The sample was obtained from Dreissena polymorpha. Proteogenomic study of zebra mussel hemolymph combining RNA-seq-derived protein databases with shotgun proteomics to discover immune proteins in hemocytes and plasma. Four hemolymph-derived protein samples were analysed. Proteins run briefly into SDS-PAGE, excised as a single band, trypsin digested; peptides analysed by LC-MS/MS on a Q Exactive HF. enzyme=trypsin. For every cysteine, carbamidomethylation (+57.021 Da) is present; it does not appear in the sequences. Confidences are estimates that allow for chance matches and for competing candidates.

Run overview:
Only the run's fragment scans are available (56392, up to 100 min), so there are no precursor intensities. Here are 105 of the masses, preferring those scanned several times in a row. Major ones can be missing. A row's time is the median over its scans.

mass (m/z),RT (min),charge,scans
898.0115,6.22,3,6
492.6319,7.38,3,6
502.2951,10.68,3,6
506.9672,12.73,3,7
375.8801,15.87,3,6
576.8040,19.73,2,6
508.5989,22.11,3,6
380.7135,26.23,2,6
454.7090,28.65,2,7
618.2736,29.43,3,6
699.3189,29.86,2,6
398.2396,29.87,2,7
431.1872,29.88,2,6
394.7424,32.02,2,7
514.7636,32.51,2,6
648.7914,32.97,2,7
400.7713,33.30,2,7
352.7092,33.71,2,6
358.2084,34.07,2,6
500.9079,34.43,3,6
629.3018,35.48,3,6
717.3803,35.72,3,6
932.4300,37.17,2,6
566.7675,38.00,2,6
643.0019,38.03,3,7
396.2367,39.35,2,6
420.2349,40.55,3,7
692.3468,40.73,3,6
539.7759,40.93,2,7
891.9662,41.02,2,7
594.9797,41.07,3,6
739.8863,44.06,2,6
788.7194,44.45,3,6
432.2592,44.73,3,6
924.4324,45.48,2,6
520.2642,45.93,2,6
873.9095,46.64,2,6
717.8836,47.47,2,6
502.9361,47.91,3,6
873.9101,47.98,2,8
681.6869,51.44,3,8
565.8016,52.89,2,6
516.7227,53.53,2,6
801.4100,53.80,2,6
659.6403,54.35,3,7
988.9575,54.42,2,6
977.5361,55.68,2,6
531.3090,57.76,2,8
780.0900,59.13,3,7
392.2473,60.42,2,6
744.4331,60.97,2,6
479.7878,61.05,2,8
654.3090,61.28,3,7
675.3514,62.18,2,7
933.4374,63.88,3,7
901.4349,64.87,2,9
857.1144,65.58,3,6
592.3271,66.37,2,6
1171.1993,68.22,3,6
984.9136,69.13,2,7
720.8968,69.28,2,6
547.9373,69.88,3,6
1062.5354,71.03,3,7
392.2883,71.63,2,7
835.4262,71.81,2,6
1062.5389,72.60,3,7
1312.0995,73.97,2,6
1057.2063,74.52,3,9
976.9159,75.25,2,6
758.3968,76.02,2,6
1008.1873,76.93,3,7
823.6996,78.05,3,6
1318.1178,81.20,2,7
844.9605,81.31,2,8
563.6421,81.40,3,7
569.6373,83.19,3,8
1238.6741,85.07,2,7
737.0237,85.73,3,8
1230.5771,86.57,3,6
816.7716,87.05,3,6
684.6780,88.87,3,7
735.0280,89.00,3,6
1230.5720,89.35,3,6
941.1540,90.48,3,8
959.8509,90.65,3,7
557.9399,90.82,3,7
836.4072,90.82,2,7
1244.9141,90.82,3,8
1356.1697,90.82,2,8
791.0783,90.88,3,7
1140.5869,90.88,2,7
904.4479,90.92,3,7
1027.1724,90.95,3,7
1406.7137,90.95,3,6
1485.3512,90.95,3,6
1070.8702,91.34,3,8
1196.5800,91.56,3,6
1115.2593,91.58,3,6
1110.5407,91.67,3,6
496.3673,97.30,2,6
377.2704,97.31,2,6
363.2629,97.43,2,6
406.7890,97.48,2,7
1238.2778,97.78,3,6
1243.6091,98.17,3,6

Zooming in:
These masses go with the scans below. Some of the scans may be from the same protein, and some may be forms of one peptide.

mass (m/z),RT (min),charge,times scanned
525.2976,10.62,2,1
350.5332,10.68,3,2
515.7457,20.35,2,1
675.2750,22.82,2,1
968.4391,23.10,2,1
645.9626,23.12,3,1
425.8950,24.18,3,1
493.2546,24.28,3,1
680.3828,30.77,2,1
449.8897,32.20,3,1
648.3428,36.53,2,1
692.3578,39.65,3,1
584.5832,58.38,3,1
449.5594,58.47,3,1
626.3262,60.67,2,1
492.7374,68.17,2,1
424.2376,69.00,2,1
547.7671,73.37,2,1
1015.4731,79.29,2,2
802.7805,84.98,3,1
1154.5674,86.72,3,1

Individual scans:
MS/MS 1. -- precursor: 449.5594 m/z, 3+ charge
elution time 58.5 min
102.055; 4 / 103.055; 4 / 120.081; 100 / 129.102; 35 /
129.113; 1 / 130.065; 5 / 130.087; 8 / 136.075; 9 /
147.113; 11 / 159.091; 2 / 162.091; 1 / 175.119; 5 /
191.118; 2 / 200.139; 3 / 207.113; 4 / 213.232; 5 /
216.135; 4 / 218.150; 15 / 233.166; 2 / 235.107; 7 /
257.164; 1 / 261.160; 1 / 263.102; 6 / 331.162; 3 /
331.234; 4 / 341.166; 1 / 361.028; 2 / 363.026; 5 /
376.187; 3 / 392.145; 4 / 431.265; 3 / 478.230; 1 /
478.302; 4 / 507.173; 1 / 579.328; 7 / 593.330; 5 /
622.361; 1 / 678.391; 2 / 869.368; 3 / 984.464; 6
Proposed sequence: FSKDFEDFIAK [almost certain, 99%]
Source protein: mitogen-activated protein kinase kinase (DPMN_024512, A0A9D4LP16)
What each peak is: immonium F = 120.08, y1-H2O = 129.10, y2 = 218.15, y1 = 147.11, y1-NH3 = 130.09, b2 = 235.11, y8 = 984.46, int DF = 263.10, y5 = 593.33, y3 = 331.23, immonium E = 102.06, y4 = 478.30, int SK = 216.14, int DFE = 392.15, a2 = 207.11, int SKD = 331.16, int DFI = 376.19, b7 = 869.37, y2-H2O = 200.14, int FI-CO = 233.17, int FI = 261.16, int DFED = 507.17, b4 = 478.23

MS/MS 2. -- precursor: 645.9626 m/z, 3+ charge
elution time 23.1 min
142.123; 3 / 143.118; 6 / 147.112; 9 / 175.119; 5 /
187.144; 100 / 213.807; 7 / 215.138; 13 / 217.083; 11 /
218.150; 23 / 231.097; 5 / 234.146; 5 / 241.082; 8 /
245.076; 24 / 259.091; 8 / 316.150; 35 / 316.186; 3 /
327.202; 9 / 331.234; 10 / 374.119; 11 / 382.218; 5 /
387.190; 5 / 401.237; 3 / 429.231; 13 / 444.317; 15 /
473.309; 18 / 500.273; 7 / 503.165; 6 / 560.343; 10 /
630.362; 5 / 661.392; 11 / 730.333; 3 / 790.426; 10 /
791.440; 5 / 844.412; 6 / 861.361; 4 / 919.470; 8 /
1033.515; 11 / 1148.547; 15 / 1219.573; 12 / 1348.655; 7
Proposed sequence: TLDEEEADNEETSPTKK [almost certain, 99%]
Source protein: Uncharacterized protein (DPMN_012793, A0A9D4N345)
What each peak is: a2 = 187.14, int DE = 245.08, y4 = 473.31, y10 = 1148.55, b2 = 215.14, y11 = 1219.57, int DE-CO = 217.08, y9 = 1033.52, int DEE = 374.12, y6 = 661.39, y7 = 790.43, y5 = 560.34, y1 = 147.11, int PTK = 327.20, int EE-H2O = 241.08, y8 = 919.47, int EE = 259.09, int ET = 231.10, y15(2+) = 861.36, y13-H2O(2+) = 730.33

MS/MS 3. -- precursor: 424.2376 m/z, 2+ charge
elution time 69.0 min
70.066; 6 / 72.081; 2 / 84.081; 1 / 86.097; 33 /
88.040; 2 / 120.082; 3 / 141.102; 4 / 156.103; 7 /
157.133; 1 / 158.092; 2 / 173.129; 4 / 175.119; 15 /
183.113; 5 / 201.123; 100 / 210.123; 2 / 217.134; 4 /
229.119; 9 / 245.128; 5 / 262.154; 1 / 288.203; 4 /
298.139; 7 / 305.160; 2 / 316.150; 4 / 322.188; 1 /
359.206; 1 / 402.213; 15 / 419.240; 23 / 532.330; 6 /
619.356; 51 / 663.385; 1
Proposed sequence: DISLPFR [more likely than not, 80%]
Source protein: MHD domain-containing protein (DPMN_120221, A0A9D4GK08), if the peptide is right
What each peak is: a2 = 201.12, y5 = 619.36, immonium L/I = 86.10, y3 = 419.24, y1 = 175.12, y3-NH3 = 402.21, b2 = 229.12, b3-H2O = 298.14, y4 = 532.33, immonium P = 70.07, int PF = 245.13, b3 = 316.15, int PF-CO = 217.13, immonium F = 120.08, y2-NH3 = 305.16, y1-NH3 = 158.09, a1 = 88.04, y2 = 322.19

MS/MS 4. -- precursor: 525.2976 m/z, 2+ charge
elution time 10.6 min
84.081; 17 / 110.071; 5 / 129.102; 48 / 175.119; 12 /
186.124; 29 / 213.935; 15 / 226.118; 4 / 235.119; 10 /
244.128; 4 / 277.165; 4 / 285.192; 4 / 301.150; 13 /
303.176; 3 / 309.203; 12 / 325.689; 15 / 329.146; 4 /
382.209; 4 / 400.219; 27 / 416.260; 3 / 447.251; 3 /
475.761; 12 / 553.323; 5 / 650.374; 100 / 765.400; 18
Proposed sequence: VGKDPHIQR [almost certain, 99%]
Source protein: PH domain-containing protein (DPMN_015267, A0A9D4S5E9)
What each peak is: y5 = 650.37, a2 = 129.10, int GK = 186.12, b4 = 400.22, y6 = 765.40, immonium K-NH3 = 84.08, y5(2+) = 325.69, int GKD = 301.15, y1 = 175.12, y8(2+) = 475.76, int PH = 235.12, y4 = 553.32, immonium H = 110.07, b4-H2O = 382.21, int KD = 244.13, b3 = 285.19, y4(2+) = 277.17, y2 = 303.18, y7(2+) = 447.25, y3 = 416.26

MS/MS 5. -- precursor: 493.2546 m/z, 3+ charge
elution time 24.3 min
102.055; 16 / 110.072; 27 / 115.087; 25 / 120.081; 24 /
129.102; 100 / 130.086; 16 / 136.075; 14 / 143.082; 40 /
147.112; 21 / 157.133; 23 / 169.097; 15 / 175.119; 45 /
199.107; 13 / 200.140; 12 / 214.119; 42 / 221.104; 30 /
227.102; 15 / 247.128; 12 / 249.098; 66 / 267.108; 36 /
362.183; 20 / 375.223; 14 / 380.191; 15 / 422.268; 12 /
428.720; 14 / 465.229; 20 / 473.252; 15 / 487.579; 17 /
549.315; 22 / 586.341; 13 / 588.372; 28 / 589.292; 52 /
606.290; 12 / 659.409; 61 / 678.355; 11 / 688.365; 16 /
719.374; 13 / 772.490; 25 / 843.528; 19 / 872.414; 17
Proposed sequence: RRQEETEFLNR [highly likely, 90%]
Source protein: PH domain-containing protein (DPMN_015267, A0A9D4S5E9)
What each peak is: y1 = 175.12, immonium F = 120.08, y4 = 549.32, b7(2+) = 465.23, precursor-NH3(3+) = 487.58, immonium E = 102.06, y5 = 678.36

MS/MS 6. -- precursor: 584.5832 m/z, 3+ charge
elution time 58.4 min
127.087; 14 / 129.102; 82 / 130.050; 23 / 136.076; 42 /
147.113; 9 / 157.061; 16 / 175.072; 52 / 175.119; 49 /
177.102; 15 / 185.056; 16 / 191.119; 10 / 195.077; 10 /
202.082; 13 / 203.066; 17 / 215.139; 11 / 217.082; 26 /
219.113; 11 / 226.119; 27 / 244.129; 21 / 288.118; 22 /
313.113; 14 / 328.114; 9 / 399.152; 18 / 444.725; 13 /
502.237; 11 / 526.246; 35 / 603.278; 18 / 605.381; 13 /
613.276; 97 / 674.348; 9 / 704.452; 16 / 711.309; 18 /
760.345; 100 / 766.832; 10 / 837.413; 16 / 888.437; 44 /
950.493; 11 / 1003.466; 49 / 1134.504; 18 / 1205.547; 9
Proposed sequence: DSQTDAMDKFSGYMR [almost certain, 99%]
Source protein: Sphingomyelin phosphodiesterase (DPMN_009325, A0A9D4RXY7)
What each peak is: y6 = 760.35, y5 = 613.28, a2 = 175.07, y1 = 175.12, y8 = 1003.47, y7 = 888.44, immonium Y = 136.08, y4 = 526.25, int TD = 217.08, int TDA = 288.12, int DK = 244.13, y10(2+) = 603.28, y12(2+) = 711.31, y9 = 1134.50, b2 = 203.07, b2-H2O = 185.06, b3-H2O = 313.11, y7(2+) = 444.73, y8(2+) = 502.24, y13-NH3(2+) = 766.83, y10 = 1205.55

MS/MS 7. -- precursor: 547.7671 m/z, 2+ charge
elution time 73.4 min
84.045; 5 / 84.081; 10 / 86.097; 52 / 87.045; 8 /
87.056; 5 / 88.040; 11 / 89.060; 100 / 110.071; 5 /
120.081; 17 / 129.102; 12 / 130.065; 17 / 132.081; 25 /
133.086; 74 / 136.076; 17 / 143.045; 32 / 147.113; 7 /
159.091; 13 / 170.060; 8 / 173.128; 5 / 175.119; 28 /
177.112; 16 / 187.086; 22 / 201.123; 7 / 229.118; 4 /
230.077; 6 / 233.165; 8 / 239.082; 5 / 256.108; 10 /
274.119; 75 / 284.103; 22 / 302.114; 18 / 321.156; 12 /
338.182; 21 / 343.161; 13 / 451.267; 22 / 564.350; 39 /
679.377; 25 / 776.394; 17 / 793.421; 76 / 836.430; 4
Proposed sequence: DWNDLIYR [almost certain, 99%]
Source protein: Sphingomyelin phosphodiesterase (DPMN_009325, A0A9D4RXY7)
What each peak is: y6 = 793.42, a2 = 274.12, immonium L/I = 86.10, y4 = 564.35, y1 = 175.12, y5 = 679.38, y3 = 451.27, b2-H2O = 284.10, y2 = 338.18, b2 = 302.11, y6-NH3 = 776.39, immonium Y = 136.08, int NDL = 343.16, immonium W = 159.09, y2-NH3 = 321.16, a1 = 88.04, int DL-CO = 201.12, int ND = 230.08, immonium N = 87.06, int DL = 229.12

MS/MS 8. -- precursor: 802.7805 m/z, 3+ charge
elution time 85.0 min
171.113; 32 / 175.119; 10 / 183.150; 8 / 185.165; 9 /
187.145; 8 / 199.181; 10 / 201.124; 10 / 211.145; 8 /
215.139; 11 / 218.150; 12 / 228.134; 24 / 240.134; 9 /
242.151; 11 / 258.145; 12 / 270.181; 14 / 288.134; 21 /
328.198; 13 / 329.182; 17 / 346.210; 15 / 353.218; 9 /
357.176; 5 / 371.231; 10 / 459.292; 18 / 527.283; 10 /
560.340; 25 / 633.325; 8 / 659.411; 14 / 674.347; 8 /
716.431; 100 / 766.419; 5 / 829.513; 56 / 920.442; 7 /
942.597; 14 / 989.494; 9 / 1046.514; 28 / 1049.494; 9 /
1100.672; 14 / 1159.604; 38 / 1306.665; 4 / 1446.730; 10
Proposed sequence: AVVQEFKDELFGTLIGVTLQAK [almost certain, 99%]
Source protein: Sphingomyelin phosphodiesterase (DPMN_009325, A0A9D4RXY7)
What each peak is: y7 = 716.43, y8 = 829.51, b10 = 1159.60, b2 = 171.11, b9 = 1046.51, y5 = 560.34, int VQ = 228.13, y4 = 459.29, y3-NH3 = 329.18, y3 = 346.21, y6 = 659.41, y11 = 1100.67, b3 = 270.18, y9 = 942.60, y3-H2O = 328.20, int GVT = 258.15, y2 = 218.15, int TL = 215.14, int LQ = 242.15, int IGVT = 371.23, y2-NH3 = 201.12, b5 = 527.28, b13-H2O = 1446.73, int GVT-H2O = 240.13, b6 = 674.35, int TL-CO = 187.15, int VQE = 357.18, b11 = 1306.67

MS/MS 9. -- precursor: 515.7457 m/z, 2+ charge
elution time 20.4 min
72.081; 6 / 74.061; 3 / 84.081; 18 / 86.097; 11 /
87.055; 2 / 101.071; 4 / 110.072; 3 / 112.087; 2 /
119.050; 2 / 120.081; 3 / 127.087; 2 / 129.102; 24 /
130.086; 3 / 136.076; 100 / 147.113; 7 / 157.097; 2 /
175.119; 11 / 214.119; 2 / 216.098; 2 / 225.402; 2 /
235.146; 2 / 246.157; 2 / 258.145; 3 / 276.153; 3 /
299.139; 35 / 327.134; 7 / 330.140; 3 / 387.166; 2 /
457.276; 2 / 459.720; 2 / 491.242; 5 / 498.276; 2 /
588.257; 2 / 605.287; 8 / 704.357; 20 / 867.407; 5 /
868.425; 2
Proposed sequence: YYVNSQEK [almost certain, 99%]
Source protein: PH domain-containing protein (DPMN_015267, A0A9D4S5E9)
What each peak is: immonium Y = 136.08, a2 = 299.14, y1-H2O = 129.10, y6 = 704.36, immonium K-NH3 = 84.08, y5 = 605.29, y1 = 147.11, b2 = 327.13, immonium V = 72.08, y7 = 867.41, y4 = 491.24, immonium Q = 101.07, y2-H2O = 258.15, y2 = 276.15, y1-NH3 = 130.09, int NSQ = 330.14, y5-NH3 = 588.26, int SQ = 216.10, immonium N = 87.06, int VN = 214.12

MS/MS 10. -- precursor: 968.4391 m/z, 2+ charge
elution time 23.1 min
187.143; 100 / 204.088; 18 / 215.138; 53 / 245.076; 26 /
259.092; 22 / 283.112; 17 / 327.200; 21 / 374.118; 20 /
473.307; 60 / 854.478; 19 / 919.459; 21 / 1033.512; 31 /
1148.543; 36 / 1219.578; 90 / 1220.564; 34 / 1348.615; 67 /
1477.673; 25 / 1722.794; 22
Same neutral mass as scan 2, at another charge and at about the same time. Recurring here: scan 2's b2, y4, y8, y9, y10 and y11.
Proposed sequence: TLDEEEADNEETSPTKK [almost certain, 99%]
Source protein: Uncharacterized protein (DPMN_012793, A0A9D4N345)
What each peak is: a2 = 187.14, y11 = 1219.58, y12 = 1348.62, y4 = 473.31, b2 = 215.14, y10 = 1148.54, y9 = 1033.51, int DE = 245.08, y13 = 1477.67, int EE = 259.09, int PTK = 327.20, y8 = 919.46, int DEE = 374.12

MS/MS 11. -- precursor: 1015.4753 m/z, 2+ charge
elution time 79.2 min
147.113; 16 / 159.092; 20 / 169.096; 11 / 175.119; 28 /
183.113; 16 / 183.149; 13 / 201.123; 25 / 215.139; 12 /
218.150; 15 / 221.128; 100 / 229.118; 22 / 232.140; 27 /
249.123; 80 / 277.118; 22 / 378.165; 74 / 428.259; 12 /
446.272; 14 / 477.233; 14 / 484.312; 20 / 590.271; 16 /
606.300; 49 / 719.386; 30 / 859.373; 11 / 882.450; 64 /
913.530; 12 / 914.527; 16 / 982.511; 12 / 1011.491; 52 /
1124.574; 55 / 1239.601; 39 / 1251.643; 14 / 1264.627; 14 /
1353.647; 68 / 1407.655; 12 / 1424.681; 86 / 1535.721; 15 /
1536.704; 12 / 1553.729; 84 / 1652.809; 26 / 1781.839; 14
Proposed sequence: TFEVEANDLEYICTLGR [highly likely, 90%]
Source protein: mitogen-activated protein kinase kinase (DPMN_024512, A0A9D4LP16)
What each peak is: a2 = 221.13, y13 = 1553.73, b2 = 249.12, b3 = 378.17, y11 = 1353.65, y7 = 882.45, y9 = 1124.57, y8 = 1011.49, y5 = 606.30, y10 = 1239.60, y6 = 719.39, y1 = 175.12, y2 = 232.14, int EV-CO = 201.12, int FE = 277.12, int EV = 229.12, y13-H2O = 1535.72, y4 = 446.27, b4 = 477.23, y15 = 1781.84, y4-H2O = 428.26, y13-NH3 = 1536.70, int TL = 215.14

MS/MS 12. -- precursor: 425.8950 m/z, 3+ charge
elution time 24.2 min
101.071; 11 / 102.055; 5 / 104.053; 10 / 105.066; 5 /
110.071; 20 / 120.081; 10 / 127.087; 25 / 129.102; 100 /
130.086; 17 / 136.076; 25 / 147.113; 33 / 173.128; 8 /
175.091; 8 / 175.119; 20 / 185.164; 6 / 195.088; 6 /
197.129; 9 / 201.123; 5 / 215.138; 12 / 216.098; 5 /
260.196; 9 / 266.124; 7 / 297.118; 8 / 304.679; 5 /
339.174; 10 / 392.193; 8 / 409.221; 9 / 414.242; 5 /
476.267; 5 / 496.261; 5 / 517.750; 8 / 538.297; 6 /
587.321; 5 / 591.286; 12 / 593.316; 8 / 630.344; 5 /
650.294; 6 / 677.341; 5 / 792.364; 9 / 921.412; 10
Proposed sequence: LKIEDDRVCK [almost certain, 99%]
Source protein: Sphingomyelin phosphodiesterase (DPMN_009325, A0A9D4RXY7)
What each peak is: y1-H2O = 129.10, y1 = 147.11, y1-NH3 = 130.09, y7 = 921.41, y5(2+) = 339.17, y6 = 792.36, y8(2+) = 517.75, immonium E = 102.06, b8-H2O(2+) = 476.27, y5 = 677.34

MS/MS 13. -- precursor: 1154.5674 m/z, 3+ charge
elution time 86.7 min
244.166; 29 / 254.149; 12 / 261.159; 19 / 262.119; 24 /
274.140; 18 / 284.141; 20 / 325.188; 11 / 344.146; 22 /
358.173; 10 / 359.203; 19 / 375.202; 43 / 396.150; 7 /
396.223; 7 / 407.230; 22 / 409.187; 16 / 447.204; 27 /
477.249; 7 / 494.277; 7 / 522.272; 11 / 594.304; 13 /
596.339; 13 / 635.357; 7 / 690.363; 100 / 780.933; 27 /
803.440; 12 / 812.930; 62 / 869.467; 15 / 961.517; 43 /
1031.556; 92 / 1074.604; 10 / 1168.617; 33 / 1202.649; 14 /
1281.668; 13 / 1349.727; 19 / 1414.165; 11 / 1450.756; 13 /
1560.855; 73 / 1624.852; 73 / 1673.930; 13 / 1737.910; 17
Proposed sequence: LFNFLSETDDNEDAIIPVM(ox)LHPEEAALVFR [highly likely, 90%]
Source protein: PH domain-containing protein (DPMN_015267, A0A9D4S5E9)
What each peak is: y9 = 1031.56, y14-CH4SO = 1560.86, y14 = 1624.85, y14(2+) = 812.93, y17(2+) = 961.52, b3 = 375.20, y10 = 1168.62, y14-CH4SO(2+) = 780.93, int FN = 262.12, b2 = 261.16, y15 = 1737.91, int FNF = 409.19, y15(2+) = 869.47, y15-CH4SO = 1673.93, int PVM(ox)LH = 594.30, b4 = 522.27, y25(2+) = 1414.17, b3-NH3 = 358.17, int LHPE = 477.25, b5 = 635.36, a4 = 494.28

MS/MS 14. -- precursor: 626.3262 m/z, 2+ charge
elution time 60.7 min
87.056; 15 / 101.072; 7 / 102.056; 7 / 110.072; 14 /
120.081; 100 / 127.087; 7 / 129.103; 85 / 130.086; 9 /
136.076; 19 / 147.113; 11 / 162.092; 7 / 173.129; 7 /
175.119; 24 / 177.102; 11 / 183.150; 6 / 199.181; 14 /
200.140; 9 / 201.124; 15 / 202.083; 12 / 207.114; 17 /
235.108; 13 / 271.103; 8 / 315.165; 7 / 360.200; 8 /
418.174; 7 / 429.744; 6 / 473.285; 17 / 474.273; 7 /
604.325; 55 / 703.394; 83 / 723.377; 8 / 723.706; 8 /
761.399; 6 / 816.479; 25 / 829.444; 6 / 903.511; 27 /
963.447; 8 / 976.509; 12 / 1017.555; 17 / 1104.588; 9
Proposed sequence: FSNSLVMLNAR [highly likely, 90%]
Source protein: Uncharacterized protein (DPMN_072742, A0A9D4HCS7)
What each peak is: immonium F = 120.08, y6 = 703.39, y5 = 604.33, y8 = 903.51, y7 = 816.48, y1 = 175.12, a2 = 207.11, y9 = 1017.56, y4 = 473.29, int SL = 201.12, immonium N = 87.06, b2 = 235.11, int SN = 202.08, y10 = 1104.59, y3 = 360.20, b4-H2O = 418.17, int NSL = 315.17, int SL-CO = 173.13

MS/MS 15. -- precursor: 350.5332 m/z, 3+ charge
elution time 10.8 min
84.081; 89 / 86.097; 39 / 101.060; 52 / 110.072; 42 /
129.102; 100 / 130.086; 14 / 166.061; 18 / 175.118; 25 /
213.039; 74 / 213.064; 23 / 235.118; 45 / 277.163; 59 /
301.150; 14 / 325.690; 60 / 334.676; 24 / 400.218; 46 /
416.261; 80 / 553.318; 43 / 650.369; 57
Same neutral mass as scan 4, at another charge and at about the same time. Recurring here: that scan's b4, y1, y3, y4, y4(2+), y5 and y5(2+).
Proposed sequence: VGKDPHIQR [almost certain, 99%]
Source protein: PH domain-containing protein (DPMN_015267, A0A9D4S5E9)
What each peak is: a2 = 129.10, immonium K-NH3 = 84.08, y3 = 416.26, y5(2+) = 325.69, y4(2+) = 277.16, y5 = 650.37, b4 = 400.22, int PH = 235.12, y4 = 553.32, immonium H = 110.07, immonium L/I = 86.10, y1 = 175.12, int GKD = 301.15

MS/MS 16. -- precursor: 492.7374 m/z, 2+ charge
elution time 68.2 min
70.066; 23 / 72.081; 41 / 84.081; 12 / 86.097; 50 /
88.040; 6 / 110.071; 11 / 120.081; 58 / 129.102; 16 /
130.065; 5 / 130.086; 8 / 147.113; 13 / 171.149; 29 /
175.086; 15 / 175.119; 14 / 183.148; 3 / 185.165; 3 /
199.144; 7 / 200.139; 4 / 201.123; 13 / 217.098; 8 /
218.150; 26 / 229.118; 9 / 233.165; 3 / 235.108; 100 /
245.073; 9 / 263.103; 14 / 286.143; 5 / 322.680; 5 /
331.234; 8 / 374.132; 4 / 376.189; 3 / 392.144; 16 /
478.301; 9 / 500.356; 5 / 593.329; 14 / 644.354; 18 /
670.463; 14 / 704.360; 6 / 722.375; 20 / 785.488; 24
Relative to scan 1, the neutral mass is about 362.20 Da lighter. Recurring here: that scan's y1, y2, y3, y4 and y5.
Proposed sequence: DFEDFIAK [almost certain, 99%]
Source protein: mitogen-activated protein kinase kinase (DPMN_024512, A0A9D4LP16)
What each peak is: a2 = 235.11, immonium F = 120.08, immonium L/I = 86.10, y2 = 218.15, y6 = 722.38, y1-H2O = 129.10, b3 = 392.14, y5 = 593.33, b2 = 263.10, y1 = 147.11, y2-NH3 = 201.12, immonium K-NH3 = 84.08, y4 = 478.30, y1-NH3 = 130.09, y3 = 331.23, a1 = 88.04, y6-H2O = 704.36, y2-H2O = 200.14, b3-H2O = 374.13, int DFI = 376.19

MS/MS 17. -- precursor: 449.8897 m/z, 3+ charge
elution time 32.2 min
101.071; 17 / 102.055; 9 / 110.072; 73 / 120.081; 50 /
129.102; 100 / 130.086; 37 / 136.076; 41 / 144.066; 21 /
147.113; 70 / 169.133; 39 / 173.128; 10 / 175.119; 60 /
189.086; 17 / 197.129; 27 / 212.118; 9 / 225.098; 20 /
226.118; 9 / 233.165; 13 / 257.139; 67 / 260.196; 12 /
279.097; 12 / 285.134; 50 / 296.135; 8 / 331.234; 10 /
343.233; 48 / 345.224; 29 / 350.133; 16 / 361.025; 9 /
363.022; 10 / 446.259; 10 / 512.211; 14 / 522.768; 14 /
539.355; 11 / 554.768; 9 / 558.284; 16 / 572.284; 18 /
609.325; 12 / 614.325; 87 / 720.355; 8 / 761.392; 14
Proposed sequence: DTSHAVQYDAIK [almost certain, 99%]
Source protein: PH domain-containing protein (DPMN_015267, A0A9D4S5E9)
What each peak is: y1-H2O = 129.10, immonium H = 110.07, y1 = 147.11, immonium Y = 136.08, y1-NH3 = 130.09, a2 = 189.09, immonium Q = 101.07, int YDA = 350.13, b5 = 512.21, y5 = 609.33, y2 = 260.20, y4 = 446.26, y3 = 331.23, int SHA = 296.14, y6-NH3 = 720.36

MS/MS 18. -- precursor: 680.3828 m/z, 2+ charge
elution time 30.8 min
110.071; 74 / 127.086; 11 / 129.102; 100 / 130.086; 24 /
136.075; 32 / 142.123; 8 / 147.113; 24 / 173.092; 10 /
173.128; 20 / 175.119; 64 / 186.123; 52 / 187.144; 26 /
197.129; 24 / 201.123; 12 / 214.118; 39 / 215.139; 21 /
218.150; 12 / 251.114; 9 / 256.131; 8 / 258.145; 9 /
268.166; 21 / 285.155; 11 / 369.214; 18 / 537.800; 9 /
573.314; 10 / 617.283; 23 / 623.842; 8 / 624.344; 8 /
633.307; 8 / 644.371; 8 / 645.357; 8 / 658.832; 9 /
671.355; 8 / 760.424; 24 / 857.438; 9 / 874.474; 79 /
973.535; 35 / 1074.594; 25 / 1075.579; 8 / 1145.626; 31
Proposed sequence: ITATVNSLEQKR [almost certain, 99%]
Source protein: mitogen-activated protein kinase kinase (DPMN_024512, A0A9D4LP16)
What each peak is: y7 = 874.47, y1 = 175.12, int VN-CO = 186.12, int VN = 214.12, y8 = 973.54, y10 = 1145.63, a2 = 187.14, y9 = 1074.59, y6 = 760.42, b2-H2O = 197.13, b2 = 215.14, b3-H2O = 268.17, int TV-CO = 173.13, b4-H2O = 369.21, int TV = 201.12, int TA = 173.09, y10(2+) = 573.31, y9(2+) = 537.80, y7-NH3 = 857.44, y11(2+) M+1 = 624.34, y11(2+) = 623.84

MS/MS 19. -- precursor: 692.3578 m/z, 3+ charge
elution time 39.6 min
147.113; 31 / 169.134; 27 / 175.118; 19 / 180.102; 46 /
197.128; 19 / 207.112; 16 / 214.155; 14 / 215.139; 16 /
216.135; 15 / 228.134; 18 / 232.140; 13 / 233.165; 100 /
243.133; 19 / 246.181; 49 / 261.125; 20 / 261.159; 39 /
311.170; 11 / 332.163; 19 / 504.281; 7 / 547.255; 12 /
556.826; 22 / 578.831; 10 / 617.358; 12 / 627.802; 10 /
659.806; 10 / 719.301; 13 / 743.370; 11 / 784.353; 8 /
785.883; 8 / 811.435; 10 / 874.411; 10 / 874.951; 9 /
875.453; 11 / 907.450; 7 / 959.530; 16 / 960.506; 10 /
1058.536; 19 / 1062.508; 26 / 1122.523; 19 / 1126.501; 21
Proposed sequence: FILETSKKPYEM(ox)SAADVK picked at isotope +2 [highly likely, 85%]
Source protein: PH domain-containing protein (DPMN_015267, A0A9D4S5E9)
What each peak is: a2 = 233.17, y2 = 246.18, b2 = 261.16, y1 = 147.11, y10-CH4SO = 1062.51, y10 = 1126.50, y11(2+) = 627.80, b13(2+) = 785.88

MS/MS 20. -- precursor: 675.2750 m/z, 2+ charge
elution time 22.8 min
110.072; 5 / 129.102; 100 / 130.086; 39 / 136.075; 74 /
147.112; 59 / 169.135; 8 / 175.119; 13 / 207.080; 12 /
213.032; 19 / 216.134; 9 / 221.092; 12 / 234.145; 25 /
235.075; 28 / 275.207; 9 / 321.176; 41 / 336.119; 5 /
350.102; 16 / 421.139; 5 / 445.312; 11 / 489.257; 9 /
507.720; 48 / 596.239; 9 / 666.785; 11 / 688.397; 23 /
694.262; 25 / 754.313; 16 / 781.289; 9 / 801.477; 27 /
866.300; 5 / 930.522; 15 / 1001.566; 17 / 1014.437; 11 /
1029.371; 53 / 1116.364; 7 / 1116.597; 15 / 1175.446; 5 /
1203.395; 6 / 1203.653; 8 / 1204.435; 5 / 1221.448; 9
Proposed sequence: YGDFRDCDSSK [almost certain, 99%]
Source protein: Sphingomyelin phosphodiesterase (DPMN_009325, A0A9D4RXY7)
What each peak is: y1-H2O = 129.10, immonium Y = 136.08, y1 = 147.11, b8 = 1029.37, y8(2+) = 507.72, y3 = 321.18, y1-NH3 = 130.09, y2 = 234.15, b6 = 754.31, b2 = 221.09, y8 = 1014.44, y5 = 596.24, y2-H2O = 216.13, b3 = 336.12
Probably co-isolated: M(ox)SDAEINEGLKK [z=2] - b2 = 235.08, y2 = 275.21, b3 = 350.10, b4 = 421.14, y4 = 445.31, y6 = 688.40, y7 = 801.48, y8 = 930.52, y9 = 1001.57

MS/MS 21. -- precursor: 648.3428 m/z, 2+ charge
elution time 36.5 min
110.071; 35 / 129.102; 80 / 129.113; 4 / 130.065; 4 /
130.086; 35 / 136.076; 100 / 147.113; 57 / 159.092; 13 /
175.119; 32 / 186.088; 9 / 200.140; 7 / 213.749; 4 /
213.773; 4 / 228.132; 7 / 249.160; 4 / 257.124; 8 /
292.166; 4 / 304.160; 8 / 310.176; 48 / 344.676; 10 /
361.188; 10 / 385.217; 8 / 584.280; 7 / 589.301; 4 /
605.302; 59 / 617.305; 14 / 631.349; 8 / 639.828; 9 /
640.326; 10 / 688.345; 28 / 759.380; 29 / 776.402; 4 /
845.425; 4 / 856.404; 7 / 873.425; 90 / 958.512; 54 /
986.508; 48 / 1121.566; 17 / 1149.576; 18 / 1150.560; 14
Proposed sequence: RMETVAANLYK [almost certain, 99%]
Source protein: Uncharacterized protein (DPMN_043276, A0A9D4HXS9)
What each peak is: immonium Y = 136.08, b8 = 873.43, y1-H2O = 129.10, y1 = 147.11, a9 = 958.51, y2 = 310.18, b9 = 986.51, y1-NH3 = 130.09, b7 = 759.38, b6 = 688.35, b10 = 1149.58, y10-H2O = 1121.57, b5 = 617.31, b6(2+) = 344.68, precursor-NH3(2+) M+1 = 640.33, int AN = 186.09, precursor-NH3(2+) = 639.83, int AAN = 257.12, int NL-CO = 200.14, b8-NH3 = 856.40, int NL = 228.13, y2-H2O = 292.17, a8 = 845.43, a1 = 129.11

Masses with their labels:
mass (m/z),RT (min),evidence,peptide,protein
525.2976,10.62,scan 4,VGKDPHIQR,PH domain-containing protein (A0A9D4S5E9)
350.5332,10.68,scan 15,VGKDPHIQR,PH domain-containing protein (A0A9D4S5E9)
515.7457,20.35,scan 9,YYVNSQEK,PH domain-containing protein (A0A9D4S5E9)
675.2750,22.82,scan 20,YGDFRDCDSSK,Sphingomyelin phosphodiesterase (A0A9D4RXY7)
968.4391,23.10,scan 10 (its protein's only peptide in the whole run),TLDEEEADNEETSPTKK,Uncharacterized protein (A0A9D4N345) (rests on one peptide)
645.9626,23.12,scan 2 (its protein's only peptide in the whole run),TLDEEEADNEETSPTKK,Uncharacterized protein (A0A9D4N345) (rests on one peptide)
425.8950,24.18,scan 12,LKIEDDRVCK,Sphingomyelin phosphodiesterase (A0A9D4RXY7)
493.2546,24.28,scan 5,RRQEETEFLNR,PH domain-containing protein (A0A9D4S5E9)
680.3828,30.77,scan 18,ITATVNSLEQKR,mitogen-activated protein kinase kinase (A0A9D4LP16)
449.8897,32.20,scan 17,DTSHAVQYDAIK,PH domain-containing protein (A0A9D4S5E9)
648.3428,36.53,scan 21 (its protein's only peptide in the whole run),RMETVAANLYK,Uncharacterized protein (A0A9D4HXS9) (rests on one peptide)
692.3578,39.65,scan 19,FILETSKKPYEM(ox)SAADVK picked at isotope +2,PH domain-containing protein (A0A9D4S5E9)
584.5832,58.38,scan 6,DSQTDAMDKFSGYMR,Sphingomyelin phosphodiesterase (A0A9D4RXY7)
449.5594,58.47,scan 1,FSKDFEDFIAK,mitogen-activated protein kinase kinase (A0A9D4LP16)
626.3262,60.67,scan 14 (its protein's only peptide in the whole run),FSNSLVMLNAR,Uncharacterized protein (A0A9D4HCS7) (rests on one peptide)
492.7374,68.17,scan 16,DFEDFIAK,mitogen-activated protein kinase kinase (A0A9D4LP16)
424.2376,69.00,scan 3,DISLPFR (uncertain),"MHD domain-containing protein (A0A9D4GK08), if the peptide is right"
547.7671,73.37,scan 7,DWNDLIYR,Sphingomyelin phosphodiesterase (A0A9D4RXY7)
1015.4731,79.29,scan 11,TFEVEANDLEYICTLGR,mitogen-activated protein kinase kinase (A0A9D4LP16)
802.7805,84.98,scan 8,AVVQEFKDELFGTLIGVTLQAK,Sphingomyelin phosphodiesterase (A0A9D4RXY7)
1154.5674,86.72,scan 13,LFNFLSETDDNEDAIIPVM(ox)LHPEEAALVFR,PH domain-containing protein (A0A9D4S5E9)

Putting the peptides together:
- Scans 1, 11, 16 and 18: 4 peptides of mitogen-activated protein kinase kinase (DPMN_024512, A0A9D4LP16). These scans cover residues 47-63, 86-97 and 285-295 of its 343 residues.
- Scans 4, 5, 9, 13, 15, 17 and 19: 6 peptides of PH domain-containing protein (DPMN_015267, A0A9D4S5E9). These scans cover residues 110-121, 149-178, 272-279, 307-324, 340-348 and 371-381 of its 398 residues.
- Scans 6, 7, 8, 12 and 20: 5 peptides of Sphingomyelin phosphodiesterase (DPMN_009325, A0A9D4RXY7). These scans cover residues 135-166, 257-267, 304-318 and 567-574 of its 621 residues.